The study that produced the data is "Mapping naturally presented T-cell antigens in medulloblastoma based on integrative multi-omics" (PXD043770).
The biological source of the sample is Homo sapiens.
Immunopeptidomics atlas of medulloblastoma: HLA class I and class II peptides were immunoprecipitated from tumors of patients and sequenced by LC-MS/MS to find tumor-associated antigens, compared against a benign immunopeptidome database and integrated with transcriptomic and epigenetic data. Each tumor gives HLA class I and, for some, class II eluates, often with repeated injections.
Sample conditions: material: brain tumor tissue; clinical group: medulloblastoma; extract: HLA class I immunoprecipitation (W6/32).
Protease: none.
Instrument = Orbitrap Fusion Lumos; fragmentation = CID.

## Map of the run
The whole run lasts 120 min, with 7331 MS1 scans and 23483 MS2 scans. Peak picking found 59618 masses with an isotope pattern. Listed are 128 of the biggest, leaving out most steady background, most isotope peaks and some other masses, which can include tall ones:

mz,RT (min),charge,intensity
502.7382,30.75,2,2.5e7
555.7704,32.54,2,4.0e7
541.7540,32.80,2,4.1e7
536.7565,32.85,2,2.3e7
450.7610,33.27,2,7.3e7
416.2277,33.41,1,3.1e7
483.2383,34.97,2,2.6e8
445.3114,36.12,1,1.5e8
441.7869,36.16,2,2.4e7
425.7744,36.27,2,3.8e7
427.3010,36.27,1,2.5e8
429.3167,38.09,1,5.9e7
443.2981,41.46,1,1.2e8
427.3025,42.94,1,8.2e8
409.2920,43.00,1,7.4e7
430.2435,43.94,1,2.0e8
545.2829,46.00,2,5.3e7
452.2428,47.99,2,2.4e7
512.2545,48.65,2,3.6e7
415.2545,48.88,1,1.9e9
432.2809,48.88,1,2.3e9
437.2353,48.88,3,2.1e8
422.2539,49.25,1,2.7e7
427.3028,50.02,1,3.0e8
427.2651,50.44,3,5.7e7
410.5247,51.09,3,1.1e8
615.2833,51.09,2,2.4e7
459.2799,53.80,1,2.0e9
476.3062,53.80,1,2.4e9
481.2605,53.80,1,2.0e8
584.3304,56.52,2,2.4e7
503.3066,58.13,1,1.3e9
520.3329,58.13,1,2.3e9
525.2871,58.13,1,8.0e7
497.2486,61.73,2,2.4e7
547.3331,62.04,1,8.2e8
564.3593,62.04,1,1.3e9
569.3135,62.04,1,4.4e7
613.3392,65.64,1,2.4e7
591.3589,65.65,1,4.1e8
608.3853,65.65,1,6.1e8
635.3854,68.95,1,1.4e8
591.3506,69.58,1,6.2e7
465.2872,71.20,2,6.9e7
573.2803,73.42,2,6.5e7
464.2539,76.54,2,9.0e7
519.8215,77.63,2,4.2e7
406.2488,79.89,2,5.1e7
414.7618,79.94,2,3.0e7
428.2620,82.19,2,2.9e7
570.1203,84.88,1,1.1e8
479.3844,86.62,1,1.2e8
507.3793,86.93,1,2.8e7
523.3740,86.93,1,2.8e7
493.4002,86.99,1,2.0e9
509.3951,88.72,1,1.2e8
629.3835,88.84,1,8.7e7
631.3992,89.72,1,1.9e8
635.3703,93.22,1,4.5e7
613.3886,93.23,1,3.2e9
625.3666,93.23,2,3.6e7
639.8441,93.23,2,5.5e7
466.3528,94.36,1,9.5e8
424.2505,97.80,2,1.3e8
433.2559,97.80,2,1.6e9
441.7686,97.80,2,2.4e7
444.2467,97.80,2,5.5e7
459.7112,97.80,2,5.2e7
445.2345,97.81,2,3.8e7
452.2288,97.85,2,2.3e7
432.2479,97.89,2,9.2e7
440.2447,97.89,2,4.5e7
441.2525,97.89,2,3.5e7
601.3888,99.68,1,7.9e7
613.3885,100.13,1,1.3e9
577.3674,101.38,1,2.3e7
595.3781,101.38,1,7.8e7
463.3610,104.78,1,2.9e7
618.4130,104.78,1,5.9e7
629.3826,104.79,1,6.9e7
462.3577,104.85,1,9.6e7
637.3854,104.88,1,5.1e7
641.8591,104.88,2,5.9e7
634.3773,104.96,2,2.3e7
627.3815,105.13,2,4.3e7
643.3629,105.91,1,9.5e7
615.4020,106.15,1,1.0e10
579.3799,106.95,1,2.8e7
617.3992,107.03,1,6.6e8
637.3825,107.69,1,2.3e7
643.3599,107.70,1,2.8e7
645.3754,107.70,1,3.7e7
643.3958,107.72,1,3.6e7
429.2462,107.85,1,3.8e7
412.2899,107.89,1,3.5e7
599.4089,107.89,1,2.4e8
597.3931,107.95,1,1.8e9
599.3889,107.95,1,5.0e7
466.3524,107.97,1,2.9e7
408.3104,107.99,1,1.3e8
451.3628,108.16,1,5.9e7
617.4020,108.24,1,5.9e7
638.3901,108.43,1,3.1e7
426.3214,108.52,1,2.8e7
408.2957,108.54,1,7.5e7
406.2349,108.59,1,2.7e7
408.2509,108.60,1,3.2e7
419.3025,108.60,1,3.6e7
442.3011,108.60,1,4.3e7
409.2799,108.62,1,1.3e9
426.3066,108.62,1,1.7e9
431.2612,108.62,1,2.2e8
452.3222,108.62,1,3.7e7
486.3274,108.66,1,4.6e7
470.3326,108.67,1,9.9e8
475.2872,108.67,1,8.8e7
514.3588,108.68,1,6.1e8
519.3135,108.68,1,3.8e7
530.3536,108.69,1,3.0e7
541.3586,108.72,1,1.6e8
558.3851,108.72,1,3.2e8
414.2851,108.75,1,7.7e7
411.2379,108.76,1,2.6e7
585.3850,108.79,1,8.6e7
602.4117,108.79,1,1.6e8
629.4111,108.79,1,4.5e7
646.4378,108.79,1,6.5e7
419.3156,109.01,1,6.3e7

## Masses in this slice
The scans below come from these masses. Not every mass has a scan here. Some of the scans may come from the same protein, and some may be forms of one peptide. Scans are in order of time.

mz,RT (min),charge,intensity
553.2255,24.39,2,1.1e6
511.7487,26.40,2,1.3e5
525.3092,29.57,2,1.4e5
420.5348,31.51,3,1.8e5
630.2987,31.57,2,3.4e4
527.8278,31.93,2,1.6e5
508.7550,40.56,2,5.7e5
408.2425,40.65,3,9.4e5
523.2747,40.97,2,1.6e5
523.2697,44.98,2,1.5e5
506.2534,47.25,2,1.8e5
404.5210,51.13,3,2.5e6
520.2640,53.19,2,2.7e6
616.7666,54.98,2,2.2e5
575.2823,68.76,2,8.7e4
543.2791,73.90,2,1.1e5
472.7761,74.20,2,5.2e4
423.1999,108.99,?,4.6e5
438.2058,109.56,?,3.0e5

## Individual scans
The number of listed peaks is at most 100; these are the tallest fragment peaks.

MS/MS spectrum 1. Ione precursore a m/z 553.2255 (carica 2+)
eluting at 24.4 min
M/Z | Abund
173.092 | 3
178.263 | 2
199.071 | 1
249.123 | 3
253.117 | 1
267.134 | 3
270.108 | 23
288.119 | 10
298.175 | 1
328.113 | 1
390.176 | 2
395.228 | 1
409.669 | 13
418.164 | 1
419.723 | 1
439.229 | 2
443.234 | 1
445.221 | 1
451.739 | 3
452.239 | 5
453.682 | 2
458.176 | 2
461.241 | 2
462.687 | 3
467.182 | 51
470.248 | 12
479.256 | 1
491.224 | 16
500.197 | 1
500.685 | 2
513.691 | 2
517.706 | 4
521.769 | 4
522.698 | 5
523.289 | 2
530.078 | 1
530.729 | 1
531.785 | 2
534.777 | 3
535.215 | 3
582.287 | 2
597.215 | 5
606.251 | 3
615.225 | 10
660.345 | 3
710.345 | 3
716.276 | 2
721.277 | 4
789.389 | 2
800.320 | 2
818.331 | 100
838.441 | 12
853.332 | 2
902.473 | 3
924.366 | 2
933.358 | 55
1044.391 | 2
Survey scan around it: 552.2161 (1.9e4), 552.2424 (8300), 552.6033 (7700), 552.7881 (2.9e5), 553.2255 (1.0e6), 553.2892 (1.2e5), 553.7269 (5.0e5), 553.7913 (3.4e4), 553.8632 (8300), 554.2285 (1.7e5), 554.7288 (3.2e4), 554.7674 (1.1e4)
Top hit: ATDPDDTHAY
Confidence in the match: 0.99
Fragment assignments: 173.09 [b2], 253.12 [y2], 270.11 [b3-H2O], 288.12 [b3], 328.11 [int(DPD)], 390.18 [y3], 409.67 [y7++], 418.16 [b8-H2O++], 453.68 [b9-H2O++], 458.18 [y8-H2O++], 462.69 [b9++], 467.18 [y8++], 491.22 [y4], 500.20 [b5], 517.71 [y9++], 597.22 [b6-H2O], 606.25 [y5], 615.23 [b6], 716.28 [b7], 721.28 [y6], 800.32 [y7-H2O], 818.33 [y7], 853.33 [b8], 924.37 [b9], 933.36 [y8]
Looks chimeric with: TTLEHQKTF [z=2] - 267.13 [y2], 395.23 [y3], 523.29 [y4], 582.29 [b5], 660.35 [y5], 710.35 [b6], 789.39 [y6], 838.44 [b7], 902.47 [y7]

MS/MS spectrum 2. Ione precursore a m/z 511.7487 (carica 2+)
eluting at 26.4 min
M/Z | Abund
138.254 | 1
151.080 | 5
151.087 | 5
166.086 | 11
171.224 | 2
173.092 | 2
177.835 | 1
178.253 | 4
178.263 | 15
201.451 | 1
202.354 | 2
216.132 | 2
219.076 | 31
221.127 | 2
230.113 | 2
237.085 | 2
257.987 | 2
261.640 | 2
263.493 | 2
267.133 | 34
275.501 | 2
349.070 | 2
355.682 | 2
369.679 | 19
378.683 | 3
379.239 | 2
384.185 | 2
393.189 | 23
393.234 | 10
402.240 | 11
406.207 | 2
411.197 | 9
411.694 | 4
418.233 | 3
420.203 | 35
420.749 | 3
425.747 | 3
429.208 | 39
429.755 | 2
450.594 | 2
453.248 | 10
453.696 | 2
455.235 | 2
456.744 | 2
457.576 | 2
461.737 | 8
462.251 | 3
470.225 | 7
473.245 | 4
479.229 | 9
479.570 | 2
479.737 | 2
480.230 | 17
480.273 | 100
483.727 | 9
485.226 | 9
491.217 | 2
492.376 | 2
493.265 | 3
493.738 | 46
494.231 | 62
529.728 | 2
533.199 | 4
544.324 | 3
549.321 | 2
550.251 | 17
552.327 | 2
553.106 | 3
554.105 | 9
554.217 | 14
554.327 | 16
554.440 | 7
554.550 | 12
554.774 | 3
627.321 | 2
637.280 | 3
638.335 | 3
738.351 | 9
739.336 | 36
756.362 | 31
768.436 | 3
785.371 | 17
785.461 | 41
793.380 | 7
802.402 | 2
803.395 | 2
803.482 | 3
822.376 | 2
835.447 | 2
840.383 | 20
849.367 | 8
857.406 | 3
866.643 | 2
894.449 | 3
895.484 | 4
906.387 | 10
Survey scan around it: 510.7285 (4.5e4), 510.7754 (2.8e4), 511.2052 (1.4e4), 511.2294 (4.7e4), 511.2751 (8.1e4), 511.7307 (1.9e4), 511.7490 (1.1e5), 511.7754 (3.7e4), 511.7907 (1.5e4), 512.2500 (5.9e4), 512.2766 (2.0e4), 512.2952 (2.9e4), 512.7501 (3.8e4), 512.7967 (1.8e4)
Top hit: QTRSPGETF
Confidence in the match: 0.99
Fragment assignments: 166.09 [y1], 230.11 [b2], 267.13 [y2], 369.68 [b7-H2O++], 378.68 [b7++], 420.20 [b8-H2O++], 429.21 [b8++], 455.24 [b4-H2O], 473.25 [b4], 550.25 [y5], 627.32 [b6], 637.28 [y6], 738.35 [b7-H2O], 739.34 [b7-NH3], 756.36 [b7], 793.38 [y7], 840.38 [b8-NH3], 857.41 [b8]

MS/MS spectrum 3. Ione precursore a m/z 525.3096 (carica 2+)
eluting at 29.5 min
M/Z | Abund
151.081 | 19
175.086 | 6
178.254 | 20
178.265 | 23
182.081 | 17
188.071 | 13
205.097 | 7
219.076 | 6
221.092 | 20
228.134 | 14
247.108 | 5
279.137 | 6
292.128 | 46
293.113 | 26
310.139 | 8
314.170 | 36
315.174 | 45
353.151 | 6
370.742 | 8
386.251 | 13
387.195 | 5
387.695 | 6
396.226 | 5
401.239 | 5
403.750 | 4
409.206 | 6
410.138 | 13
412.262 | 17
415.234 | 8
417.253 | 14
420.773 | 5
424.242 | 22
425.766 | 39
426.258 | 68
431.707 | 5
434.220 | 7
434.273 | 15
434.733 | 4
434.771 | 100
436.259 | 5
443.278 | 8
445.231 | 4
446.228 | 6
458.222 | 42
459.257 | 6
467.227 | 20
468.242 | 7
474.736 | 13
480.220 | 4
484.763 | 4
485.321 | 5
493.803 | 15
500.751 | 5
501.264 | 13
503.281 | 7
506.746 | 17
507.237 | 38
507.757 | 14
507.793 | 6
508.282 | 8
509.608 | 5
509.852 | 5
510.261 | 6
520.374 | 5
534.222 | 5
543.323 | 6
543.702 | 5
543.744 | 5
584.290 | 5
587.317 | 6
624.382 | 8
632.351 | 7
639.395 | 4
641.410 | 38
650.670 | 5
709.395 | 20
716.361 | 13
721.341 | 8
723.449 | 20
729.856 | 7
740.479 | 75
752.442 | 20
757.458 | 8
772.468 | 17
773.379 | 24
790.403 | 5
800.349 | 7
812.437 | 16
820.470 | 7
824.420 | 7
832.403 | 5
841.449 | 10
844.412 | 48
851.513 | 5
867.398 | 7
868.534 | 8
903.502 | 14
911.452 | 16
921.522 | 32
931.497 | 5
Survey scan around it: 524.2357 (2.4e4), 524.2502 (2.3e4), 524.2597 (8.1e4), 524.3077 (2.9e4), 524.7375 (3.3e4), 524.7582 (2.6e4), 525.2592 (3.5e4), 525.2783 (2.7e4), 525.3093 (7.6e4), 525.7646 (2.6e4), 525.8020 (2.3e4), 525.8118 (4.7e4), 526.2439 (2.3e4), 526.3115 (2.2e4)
Top hit: KTRVGVVQY
Confidence in the match: 0.99
Fragment assignments: 182.08 [y1], 292.13 [y2-H2O], 293.11 [y2-NH3], 310.14 [y2], 370.74 [b7++], 386.25 [b3], 409.21 [y3], 425.77 [b8-H2O++], 426.26 [b8-NH3++], 434.77 [b8++], 485.32 [b4], 508.28 [y4], 624.38 [b6-NH3], 641.41 [b6], 723.45 [b7-NH3], 740.48 [b7], 820.47 [y7], 851.51 [b8-NH3], 868.53 [b8], 903.50 [y8-H2O], 921.52 [y8]

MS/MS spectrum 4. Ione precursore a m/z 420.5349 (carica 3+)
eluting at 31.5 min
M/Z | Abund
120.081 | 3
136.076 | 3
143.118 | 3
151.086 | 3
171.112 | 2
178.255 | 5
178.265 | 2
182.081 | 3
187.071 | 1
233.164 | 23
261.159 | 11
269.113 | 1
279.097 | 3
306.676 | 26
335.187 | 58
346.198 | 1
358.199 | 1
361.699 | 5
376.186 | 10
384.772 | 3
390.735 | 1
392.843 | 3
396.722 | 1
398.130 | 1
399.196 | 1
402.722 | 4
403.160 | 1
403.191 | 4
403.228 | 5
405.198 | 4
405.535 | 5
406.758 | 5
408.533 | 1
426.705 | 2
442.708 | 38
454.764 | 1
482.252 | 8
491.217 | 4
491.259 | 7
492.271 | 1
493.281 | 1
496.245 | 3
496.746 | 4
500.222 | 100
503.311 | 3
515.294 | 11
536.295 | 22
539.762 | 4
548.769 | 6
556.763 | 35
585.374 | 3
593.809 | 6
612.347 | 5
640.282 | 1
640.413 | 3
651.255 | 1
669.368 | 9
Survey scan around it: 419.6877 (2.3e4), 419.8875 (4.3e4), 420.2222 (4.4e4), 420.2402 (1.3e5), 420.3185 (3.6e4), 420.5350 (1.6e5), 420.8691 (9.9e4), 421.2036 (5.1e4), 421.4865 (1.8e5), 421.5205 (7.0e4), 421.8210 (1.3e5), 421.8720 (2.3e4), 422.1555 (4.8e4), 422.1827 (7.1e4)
Top hit: FLDSRKEDSY
Confidence in the match: 0.99
Fragment assignments: 120.08 [imm F], 136.08 [imm Y], 182.08 [y1], 233.16 [a2], 261.16 [b2], 269.11 [y2], 376.19 [b3], 399.20 [y6++], 442.71 [y7++], 491.22 [y8-H2O++], 496.25 [b8++], 500.22 [y8++], 539.76 [b9++], 556.76 [y9++]

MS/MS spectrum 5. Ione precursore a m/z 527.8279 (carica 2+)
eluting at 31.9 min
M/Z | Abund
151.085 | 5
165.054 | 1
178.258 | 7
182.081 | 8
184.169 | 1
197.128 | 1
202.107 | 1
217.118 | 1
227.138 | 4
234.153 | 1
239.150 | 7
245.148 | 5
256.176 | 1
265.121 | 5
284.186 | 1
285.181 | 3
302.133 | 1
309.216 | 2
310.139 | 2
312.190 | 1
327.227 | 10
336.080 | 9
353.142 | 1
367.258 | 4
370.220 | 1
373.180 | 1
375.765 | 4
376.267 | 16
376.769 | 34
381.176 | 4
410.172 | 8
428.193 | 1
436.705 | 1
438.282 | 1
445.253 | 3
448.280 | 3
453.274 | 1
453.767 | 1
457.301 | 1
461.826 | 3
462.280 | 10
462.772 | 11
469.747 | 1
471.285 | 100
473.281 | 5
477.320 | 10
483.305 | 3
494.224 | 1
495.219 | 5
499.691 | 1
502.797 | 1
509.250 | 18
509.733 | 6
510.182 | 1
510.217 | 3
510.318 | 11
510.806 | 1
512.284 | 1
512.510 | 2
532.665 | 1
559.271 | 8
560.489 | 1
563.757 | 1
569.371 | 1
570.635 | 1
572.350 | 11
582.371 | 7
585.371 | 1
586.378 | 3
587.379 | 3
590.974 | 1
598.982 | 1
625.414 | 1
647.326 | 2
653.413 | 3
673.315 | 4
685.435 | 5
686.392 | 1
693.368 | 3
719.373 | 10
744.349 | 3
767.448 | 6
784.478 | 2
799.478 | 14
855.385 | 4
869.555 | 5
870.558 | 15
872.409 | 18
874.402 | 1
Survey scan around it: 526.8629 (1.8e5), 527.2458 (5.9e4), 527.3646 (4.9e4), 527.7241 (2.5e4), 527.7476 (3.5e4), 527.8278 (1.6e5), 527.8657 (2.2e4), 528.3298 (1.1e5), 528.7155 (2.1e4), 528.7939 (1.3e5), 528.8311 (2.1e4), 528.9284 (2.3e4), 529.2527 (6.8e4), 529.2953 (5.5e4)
Top hit: VRNIVANRL
Confidence in the match: 0.99
Fragment assignments: 239.15 [b2-NH3], 256.18 [b2], 370.22 [b3], 453.27 [b8-H2O++], 453.77 [b8-NH3++], 462.28 [b8++], 473.28 [y4], 483.31 [b4], 572.35 [y5], 582.37 [b5], 625.41 [a6], 653.41 [b6], 685.44 [y6], 767.45 [b7], 799.48 [y7]
Looks chimeric with: LTDTQNAQY [z=2] - 182.08 [y1], 310.14 [y2], 381.18 [y3], 495.22 [y4], 559.27 [b5], 673.32 [b6], 744.35 [b7], 872.41 [b8]

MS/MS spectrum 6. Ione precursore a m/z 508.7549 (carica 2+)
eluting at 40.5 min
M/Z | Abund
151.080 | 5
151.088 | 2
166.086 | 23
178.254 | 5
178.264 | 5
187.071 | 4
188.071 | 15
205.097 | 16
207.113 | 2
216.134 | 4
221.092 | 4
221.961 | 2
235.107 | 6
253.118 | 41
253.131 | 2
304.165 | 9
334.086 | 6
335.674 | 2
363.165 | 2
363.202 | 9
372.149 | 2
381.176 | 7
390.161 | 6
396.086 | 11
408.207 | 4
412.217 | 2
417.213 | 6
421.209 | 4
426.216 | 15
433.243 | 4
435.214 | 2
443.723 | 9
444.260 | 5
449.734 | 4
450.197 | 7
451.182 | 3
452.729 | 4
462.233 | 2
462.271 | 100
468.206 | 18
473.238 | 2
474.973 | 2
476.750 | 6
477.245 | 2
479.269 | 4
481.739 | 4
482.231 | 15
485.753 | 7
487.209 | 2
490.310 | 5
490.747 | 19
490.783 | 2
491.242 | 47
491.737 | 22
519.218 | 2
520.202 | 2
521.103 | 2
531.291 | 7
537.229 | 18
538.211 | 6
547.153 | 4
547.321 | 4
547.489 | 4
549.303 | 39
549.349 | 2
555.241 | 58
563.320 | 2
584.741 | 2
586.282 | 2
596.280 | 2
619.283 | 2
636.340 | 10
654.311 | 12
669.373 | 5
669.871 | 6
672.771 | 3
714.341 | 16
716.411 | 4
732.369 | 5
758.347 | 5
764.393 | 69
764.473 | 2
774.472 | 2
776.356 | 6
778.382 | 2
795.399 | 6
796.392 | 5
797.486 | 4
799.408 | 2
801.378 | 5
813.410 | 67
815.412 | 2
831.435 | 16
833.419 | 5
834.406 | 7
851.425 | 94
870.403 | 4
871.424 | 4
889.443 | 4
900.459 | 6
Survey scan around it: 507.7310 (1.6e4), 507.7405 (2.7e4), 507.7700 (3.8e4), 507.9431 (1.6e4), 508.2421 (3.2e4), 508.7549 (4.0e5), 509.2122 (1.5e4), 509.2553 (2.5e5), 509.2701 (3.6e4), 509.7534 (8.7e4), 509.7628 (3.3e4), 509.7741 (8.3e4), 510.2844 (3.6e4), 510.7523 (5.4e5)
Top hit: KSFVSSQSF
Confidence in the match: 0.99
Fragment assignments: 166.09 [y1], 216.13 [b2], 235.11 [y2-H2O], 253.12 [y2], 363.17 [y3-H2O], 363.20 [b3], 381.18 [y3], 390.16 [int(SSQS)], 417.21 [b8-H2O++], 421.21 [int(SFVS)], 426.22 [b8++], 444.26 [b4-H2O], 450.20 [y4-H2O], 451.18 [y4-NH3], 462.27 [b4], 468.21 [y4], 531.29 [b5-H2O], 537.23 [y5-H2O], 538.21 [y5-NH3], 549.30 [b5], 555.24 [y5], 636.34 [b6], 654.31 [y6], 764.39 [b7], 801.38 [y7], 833.42 [b8-H2O], 834.41 [b8-NH3], 851.43 [b8], 870.40 [y8-H2O]

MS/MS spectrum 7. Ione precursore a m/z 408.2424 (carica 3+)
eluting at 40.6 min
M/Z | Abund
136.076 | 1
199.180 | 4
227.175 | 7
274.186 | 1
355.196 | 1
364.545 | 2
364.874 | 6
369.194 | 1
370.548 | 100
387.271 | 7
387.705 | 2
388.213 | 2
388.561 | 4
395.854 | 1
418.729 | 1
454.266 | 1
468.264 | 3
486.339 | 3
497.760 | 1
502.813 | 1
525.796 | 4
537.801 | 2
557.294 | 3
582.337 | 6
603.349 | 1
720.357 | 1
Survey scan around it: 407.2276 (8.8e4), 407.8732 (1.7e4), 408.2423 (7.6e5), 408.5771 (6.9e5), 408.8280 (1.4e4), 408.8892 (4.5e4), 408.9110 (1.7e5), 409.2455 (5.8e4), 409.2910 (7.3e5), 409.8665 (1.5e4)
Top hit: RRFNYVVRL
Confidence in the match: 0.90
Fragment assignments: 136.08 [imm Y], 369.19 [b5++], 387.27 [y3], 418.73 [b6++], 468.26 [b7++], 486.34 [y4], 537.80 [b8-NH3++], 557.29 [b4-NH3], 720.36 [b5-NH3]

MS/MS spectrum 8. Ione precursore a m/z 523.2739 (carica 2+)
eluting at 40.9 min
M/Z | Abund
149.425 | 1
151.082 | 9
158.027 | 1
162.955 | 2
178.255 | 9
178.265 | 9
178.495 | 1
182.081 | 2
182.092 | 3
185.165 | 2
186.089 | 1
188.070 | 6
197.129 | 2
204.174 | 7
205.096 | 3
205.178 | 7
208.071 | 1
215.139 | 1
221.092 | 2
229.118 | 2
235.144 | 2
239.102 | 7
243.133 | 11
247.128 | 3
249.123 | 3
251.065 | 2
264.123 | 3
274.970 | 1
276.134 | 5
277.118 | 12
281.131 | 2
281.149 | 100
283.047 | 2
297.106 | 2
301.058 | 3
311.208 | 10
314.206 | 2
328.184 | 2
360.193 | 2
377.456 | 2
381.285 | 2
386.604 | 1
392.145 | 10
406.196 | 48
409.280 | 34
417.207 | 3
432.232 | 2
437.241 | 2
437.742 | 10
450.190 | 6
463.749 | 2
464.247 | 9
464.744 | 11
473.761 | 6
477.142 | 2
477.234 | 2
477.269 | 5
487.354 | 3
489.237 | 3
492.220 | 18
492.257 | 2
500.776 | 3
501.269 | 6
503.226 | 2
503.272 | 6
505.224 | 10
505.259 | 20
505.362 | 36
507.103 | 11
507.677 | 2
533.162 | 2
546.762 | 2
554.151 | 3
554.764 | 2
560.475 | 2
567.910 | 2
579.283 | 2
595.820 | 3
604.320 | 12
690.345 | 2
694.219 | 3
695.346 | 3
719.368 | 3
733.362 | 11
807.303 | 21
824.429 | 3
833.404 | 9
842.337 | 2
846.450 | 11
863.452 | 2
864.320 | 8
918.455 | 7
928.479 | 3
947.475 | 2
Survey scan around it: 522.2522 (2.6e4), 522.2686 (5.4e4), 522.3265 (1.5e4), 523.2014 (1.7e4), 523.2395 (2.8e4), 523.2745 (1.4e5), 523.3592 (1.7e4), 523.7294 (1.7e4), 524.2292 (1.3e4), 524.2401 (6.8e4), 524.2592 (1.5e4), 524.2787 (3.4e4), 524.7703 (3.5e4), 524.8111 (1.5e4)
Top hit: QAIETARAW
Confidence in the match: 0.90
Fragment assignments: 182.09 [b2-H2O], 205.10 [y1], 276.13 [y2], 432.23 [y3], 503.27 [y4], 604.32 [y5], 733.36 [y6], 824.43 [b8-NH3], 846.45 [y7]

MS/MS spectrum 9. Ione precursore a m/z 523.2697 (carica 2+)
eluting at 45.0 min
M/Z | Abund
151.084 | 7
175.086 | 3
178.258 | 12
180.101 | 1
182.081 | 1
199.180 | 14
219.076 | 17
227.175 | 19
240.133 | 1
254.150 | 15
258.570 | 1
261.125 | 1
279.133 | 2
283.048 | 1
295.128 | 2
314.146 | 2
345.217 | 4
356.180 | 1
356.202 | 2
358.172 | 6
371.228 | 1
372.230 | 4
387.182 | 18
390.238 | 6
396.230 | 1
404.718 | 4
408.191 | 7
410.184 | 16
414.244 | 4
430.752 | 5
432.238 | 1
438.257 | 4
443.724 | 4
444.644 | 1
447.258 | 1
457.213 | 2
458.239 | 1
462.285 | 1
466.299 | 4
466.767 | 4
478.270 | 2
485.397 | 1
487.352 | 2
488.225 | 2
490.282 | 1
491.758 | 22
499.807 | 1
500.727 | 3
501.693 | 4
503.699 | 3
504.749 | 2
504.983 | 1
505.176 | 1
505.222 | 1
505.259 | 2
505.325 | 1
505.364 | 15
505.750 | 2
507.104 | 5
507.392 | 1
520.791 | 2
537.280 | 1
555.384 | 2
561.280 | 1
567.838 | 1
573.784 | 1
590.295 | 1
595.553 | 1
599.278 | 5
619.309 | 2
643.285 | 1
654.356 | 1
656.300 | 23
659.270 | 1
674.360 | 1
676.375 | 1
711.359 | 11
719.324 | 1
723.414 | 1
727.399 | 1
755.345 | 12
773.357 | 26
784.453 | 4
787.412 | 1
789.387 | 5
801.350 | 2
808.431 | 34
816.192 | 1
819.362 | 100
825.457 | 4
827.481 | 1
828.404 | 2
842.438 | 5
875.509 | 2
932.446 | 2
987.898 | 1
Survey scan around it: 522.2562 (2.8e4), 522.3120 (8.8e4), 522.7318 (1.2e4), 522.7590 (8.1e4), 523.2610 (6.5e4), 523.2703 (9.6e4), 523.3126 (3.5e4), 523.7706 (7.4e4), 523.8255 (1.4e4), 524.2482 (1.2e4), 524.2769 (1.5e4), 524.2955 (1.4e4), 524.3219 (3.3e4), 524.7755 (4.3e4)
Top hit: LLYGGDLHSA
Confidence in the match: 0.95
Fragment assignments: 199.18 [a2], 227.18 [b2], 314.15 [y3], 372.23 [b3-H2O], 390.24 [b3], 410.18 [y8++], 447.26 [b4], 599.28 [y6], 619.31 [b6], 656.30 [y7], 801.35 [y8-H2O], 819.36 [y8], 932.45 [y9]

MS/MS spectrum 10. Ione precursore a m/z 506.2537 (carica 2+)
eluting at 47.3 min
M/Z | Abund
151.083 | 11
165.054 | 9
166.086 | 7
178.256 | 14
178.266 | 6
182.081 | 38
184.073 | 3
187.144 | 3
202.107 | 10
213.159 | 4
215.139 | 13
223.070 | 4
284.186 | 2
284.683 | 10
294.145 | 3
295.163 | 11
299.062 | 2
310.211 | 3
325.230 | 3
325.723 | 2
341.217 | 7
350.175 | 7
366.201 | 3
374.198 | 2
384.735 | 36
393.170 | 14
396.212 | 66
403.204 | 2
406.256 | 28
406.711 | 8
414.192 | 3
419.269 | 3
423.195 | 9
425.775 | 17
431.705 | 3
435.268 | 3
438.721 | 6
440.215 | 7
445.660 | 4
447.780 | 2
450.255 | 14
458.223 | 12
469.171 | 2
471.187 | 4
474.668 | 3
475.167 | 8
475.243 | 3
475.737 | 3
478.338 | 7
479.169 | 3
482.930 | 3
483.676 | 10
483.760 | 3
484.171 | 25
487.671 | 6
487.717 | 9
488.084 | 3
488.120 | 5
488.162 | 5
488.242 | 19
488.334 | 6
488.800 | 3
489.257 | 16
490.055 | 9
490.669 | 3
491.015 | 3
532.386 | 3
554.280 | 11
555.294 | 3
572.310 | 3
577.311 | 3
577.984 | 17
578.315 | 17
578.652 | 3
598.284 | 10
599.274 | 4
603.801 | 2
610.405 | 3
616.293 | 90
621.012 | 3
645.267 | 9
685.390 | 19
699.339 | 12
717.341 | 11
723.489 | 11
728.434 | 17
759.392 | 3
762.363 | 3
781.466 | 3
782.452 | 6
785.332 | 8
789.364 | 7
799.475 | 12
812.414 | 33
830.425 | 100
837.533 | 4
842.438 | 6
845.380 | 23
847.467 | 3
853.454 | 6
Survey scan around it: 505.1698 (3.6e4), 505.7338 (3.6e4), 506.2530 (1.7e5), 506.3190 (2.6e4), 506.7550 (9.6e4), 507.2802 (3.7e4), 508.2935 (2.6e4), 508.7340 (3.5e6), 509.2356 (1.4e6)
Top hit: LTDQGTTLY
Confidence in the match: 0.99
Fragment assignments: 182.08 [y1], 187.14 [a2], 215.14 [b2], 295.16 [y2], 396.21 [y3], 440.22 [b4-H2O], 458.22 [b4], 554.28 [y5], 598.28 [b6-H2O], 616.29 [b6], 717.34 [b7], 812.41 [b8-H2O], 830.43 [b8]

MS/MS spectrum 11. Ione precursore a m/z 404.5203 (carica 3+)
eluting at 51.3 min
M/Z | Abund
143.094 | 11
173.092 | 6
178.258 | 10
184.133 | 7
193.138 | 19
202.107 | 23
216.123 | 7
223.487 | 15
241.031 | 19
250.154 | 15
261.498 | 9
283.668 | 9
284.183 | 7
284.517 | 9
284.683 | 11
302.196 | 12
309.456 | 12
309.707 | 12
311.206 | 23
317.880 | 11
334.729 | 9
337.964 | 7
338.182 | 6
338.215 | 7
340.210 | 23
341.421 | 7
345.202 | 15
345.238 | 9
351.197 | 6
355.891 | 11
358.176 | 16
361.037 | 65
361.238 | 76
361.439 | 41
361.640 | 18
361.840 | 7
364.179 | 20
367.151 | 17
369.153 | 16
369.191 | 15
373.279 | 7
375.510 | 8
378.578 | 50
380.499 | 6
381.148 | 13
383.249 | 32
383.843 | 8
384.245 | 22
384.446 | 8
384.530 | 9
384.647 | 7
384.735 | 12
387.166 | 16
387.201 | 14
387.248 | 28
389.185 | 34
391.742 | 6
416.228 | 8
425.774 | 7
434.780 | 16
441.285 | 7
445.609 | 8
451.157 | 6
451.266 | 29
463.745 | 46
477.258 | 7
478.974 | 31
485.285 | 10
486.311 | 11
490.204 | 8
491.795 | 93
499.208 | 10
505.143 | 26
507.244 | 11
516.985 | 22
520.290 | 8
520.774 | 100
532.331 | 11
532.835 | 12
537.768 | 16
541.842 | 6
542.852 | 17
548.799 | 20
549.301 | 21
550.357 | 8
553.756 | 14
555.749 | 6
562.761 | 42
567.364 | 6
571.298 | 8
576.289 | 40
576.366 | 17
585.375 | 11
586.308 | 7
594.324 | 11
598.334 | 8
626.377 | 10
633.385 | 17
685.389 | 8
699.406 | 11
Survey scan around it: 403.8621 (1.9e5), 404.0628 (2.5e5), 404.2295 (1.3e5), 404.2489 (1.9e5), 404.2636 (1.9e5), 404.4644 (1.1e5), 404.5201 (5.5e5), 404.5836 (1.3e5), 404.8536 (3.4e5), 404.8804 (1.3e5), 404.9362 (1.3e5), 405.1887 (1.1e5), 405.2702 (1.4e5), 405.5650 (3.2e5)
Top hit: no confident match

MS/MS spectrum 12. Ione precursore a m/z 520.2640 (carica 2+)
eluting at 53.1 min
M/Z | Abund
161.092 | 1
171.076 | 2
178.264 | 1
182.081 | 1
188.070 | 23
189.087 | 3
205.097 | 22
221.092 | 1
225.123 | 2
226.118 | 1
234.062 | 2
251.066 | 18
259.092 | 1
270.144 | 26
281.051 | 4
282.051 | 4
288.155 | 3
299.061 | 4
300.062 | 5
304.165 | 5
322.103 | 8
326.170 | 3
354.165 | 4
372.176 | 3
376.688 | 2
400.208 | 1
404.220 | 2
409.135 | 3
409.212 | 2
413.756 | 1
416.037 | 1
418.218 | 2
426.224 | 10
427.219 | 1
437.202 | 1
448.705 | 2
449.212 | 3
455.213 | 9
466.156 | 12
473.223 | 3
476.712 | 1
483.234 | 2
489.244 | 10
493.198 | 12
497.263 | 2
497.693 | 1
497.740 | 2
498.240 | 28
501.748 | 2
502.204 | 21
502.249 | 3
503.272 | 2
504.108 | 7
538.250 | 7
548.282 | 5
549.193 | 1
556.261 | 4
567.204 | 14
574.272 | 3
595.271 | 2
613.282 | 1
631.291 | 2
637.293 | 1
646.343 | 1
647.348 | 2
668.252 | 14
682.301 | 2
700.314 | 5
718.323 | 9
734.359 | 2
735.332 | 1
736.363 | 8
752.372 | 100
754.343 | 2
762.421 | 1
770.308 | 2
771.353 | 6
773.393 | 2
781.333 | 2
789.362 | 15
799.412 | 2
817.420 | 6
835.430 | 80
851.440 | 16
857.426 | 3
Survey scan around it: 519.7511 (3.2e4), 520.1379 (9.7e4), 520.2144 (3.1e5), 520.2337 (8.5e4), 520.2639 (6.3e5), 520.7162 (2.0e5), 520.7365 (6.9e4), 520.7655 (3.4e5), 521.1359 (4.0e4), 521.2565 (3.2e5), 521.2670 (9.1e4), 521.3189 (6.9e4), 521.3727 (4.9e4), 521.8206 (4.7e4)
Top hit: TSVPDHVVW
Confidence in the match: 0.99
Fragment assignments: 161.09 [a2], 171.08 [b2-H2O], 189.09 [b2], 205.10 [y1], 270.14 [b3-H2O], 288.16 [b3], 304.17 [y2], 376.69 [y6++], 409.21 [b8-H2O++], 418.22 [b8++], 426.22 [y7++], 449.21 [int(VPDH)], 548.28 [int(PDHVV)], 637.29 [b6], 734.36 [y6-H2O], 736.36 [b7], 752.37 [y6], 817.42 [b8-H2O], 835.43 [b8], 851.44 [y7]

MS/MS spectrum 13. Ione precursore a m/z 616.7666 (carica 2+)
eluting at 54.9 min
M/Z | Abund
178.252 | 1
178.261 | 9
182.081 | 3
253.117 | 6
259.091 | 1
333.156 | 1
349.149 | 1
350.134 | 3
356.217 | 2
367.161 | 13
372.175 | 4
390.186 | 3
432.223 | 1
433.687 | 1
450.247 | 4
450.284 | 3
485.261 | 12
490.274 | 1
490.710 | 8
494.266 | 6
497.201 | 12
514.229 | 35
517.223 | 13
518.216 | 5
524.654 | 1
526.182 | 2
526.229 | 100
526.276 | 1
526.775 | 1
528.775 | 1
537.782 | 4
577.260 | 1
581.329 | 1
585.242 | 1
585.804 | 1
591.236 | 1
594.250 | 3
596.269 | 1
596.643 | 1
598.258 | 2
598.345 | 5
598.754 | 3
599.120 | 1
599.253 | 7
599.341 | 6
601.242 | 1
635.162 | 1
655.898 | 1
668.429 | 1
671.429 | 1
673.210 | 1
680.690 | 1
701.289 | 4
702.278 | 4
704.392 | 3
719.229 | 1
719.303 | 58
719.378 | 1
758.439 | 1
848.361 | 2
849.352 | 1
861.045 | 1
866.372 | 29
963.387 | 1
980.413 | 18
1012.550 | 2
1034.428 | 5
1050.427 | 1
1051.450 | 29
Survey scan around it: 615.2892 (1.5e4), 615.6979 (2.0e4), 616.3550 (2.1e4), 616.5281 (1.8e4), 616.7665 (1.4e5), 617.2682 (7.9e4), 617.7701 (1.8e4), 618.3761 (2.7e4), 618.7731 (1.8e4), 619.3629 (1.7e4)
Top hit: QTDQM[Oxidation]VFNAY
Confidence in the match: 0.90
Fragment assignments: 182.08 [y1], 253.12 [y2], 333.16 [int(FNA)], 349.15 [y3-H2O], 350.13 [y3-NH3], 367.16 [y3], 432.22 [int(VFNA)], 497.20 [y4-NH3], 514.23 [y4], 596.27 [y5-NH3], 701.29 [b6-H2O], 702.28 [b6-NH3], 719.30 [b6], 848.36 [b7-H2O], 866.37 [b7], 963.39 [b8-NH3], 980.41 [b8], 1034.43 [b9-NH3], 1051.45 [b9]

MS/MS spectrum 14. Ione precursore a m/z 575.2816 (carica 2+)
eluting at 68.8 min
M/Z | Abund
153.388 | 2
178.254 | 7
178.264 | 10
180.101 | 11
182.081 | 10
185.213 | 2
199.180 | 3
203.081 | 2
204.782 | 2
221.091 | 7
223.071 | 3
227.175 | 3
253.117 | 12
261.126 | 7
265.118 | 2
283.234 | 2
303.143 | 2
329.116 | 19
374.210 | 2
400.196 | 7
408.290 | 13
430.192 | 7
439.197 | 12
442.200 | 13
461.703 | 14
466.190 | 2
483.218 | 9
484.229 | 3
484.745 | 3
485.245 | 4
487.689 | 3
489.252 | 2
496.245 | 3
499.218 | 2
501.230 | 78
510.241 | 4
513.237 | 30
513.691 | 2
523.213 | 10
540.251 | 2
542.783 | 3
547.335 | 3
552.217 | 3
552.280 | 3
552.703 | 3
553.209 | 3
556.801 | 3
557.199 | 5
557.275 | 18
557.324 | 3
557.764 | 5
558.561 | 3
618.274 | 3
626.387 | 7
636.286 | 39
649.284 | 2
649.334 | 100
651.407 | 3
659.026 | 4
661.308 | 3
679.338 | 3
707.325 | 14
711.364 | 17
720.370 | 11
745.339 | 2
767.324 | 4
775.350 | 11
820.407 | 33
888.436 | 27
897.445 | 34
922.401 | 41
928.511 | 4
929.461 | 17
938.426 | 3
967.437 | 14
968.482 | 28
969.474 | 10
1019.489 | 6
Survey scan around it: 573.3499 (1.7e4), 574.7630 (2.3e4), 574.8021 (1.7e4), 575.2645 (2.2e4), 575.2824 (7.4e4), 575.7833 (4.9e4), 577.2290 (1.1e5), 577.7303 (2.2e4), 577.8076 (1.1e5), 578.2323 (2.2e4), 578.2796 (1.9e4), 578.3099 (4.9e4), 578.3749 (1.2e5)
Top hit: ATEQAPLWAY
Confidence in the match: 0.99
Fragment assignments: 182.08 [y1], 253.12 [y2], 430.19 [b4], 439.20 [y3], 483.22 [b5-H2O], 501.23 [b5], 552.28 [y4], 649.33 [y5], 711.36 [b7], 720.37 [y6], 897.45 [b8], 968.48 [b9]
Looks chimeric with: YTELEAIM[Oxidation]Y [z=2] - 265.12 [b2], 329.12 [y2], 442.20 [y3], 513.24 [y4], 636.29 [b5], 707.33 [b6], 820.41 [b7], 967.44 [b8]

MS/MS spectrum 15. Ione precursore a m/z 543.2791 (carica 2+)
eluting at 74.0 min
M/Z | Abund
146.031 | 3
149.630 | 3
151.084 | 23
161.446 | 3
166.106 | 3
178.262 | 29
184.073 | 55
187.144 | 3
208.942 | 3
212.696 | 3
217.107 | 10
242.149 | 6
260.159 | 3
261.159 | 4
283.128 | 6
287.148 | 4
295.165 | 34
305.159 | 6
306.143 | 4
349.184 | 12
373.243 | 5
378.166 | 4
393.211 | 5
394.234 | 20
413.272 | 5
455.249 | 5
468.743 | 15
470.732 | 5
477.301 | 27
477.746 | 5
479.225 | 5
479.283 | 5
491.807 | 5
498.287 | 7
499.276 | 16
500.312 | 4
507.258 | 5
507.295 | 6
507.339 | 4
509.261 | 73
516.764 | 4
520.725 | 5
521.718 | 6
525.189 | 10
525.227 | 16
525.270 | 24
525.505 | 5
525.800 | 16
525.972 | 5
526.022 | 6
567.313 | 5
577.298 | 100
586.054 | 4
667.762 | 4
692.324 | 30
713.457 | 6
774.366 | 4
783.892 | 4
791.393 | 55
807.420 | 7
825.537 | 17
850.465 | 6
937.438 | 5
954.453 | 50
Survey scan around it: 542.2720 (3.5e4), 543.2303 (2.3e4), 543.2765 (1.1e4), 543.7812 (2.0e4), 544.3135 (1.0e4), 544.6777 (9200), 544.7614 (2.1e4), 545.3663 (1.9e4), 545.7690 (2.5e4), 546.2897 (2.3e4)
Top hit: YLSNVDVYL
Confidence in the match: 0.80
Fragment assignments: 295.17 [y2], 378.17 [int(DVY)], 394.23 [y3], 509.26 [y4], 577.30 [b5], 692.32 [b6], 774.37 [b7-NH3], 791.39 [b7], 937.44 [b8-NH3], 954.45 [b8]

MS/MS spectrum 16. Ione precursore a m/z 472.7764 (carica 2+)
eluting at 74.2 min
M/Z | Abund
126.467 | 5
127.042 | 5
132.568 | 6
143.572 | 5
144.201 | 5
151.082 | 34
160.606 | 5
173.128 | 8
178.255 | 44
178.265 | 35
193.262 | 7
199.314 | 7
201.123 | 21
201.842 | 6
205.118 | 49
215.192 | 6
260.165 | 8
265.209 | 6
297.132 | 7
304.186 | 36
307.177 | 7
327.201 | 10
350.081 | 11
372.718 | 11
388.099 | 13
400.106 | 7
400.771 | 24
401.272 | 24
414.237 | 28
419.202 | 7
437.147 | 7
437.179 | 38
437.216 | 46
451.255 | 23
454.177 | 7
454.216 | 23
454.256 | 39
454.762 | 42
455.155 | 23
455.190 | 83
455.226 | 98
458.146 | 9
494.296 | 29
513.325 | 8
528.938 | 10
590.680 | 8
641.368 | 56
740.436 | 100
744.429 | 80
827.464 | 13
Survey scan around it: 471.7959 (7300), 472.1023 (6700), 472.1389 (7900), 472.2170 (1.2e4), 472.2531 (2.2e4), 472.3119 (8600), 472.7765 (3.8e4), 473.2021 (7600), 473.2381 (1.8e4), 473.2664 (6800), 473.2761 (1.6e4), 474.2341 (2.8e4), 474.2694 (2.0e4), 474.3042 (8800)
Top hit: TVPPVFVSV
Confidence in the match: 0.99
Fragment assignments: 173.13 [a2], 201.12 [b2], 205.12 [y2], 304.19 [y3], 451.26 [y4], 494.30 [b5], 641.37 [b6], 740.44 [b7], 744.43 [y7], 827.46 [b8]

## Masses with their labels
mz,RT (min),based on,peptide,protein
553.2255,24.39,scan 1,ATDPDDTHAY,COL12A1
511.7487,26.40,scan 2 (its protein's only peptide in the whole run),QTRSPGETF,TRAPPC14 (rests on one peptide)
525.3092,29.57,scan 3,KTRVGVVQY,COL12A1
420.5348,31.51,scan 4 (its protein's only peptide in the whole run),FLDSRKEDSY,ZZZ3 (rests on one peptide)
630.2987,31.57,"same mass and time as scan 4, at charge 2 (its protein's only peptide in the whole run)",FLDSRKEDSY,ZZZ3 (rests on one peptide)
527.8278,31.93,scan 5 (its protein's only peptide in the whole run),VRNIVANRL,PLBD2 (rests on one peptide)
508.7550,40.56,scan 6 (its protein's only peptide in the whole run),KSFVSSQSF,RUBCN (rests on one peptide)
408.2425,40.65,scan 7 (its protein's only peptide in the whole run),RRFNYVVRL,FBXO32 (rests on one peptide)
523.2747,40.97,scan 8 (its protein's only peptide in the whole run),QAIETARAW,UBE2N (or a close relative) (rests on one peptide)
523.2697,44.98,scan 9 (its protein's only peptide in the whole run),LLYGGDLHSA,DHX29 (rests on one peptide)
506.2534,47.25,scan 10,LTDQGTTLY,COL12A1
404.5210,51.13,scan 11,unlabelled,-
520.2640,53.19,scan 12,TSVPDHVVW,IFITM2 (or a close relative)
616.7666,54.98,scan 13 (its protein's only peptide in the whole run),QTDQM[Oxidation]VFNAY,CHMP7 (rests on one peptide)
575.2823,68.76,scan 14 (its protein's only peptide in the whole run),ATEQAPLWAY,CEPT1 (rests on one peptide)
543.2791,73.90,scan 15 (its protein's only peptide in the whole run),YLSNVDVYL (uncertain),"NADK, if the peptide is right (rests on one peptide)"
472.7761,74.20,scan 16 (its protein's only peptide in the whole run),TVPPVFVSV,KCNMA1 (rests on one peptide)
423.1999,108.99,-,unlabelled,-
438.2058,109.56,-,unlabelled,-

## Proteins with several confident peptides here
- Scans 1, 3 and 10: 3 peptides of Collagen alpha-1(XII) chain (COL12A1, Q99715). These scans cover residues 176-184, 1347-1356 and 2196-2204 of its 3063 residues.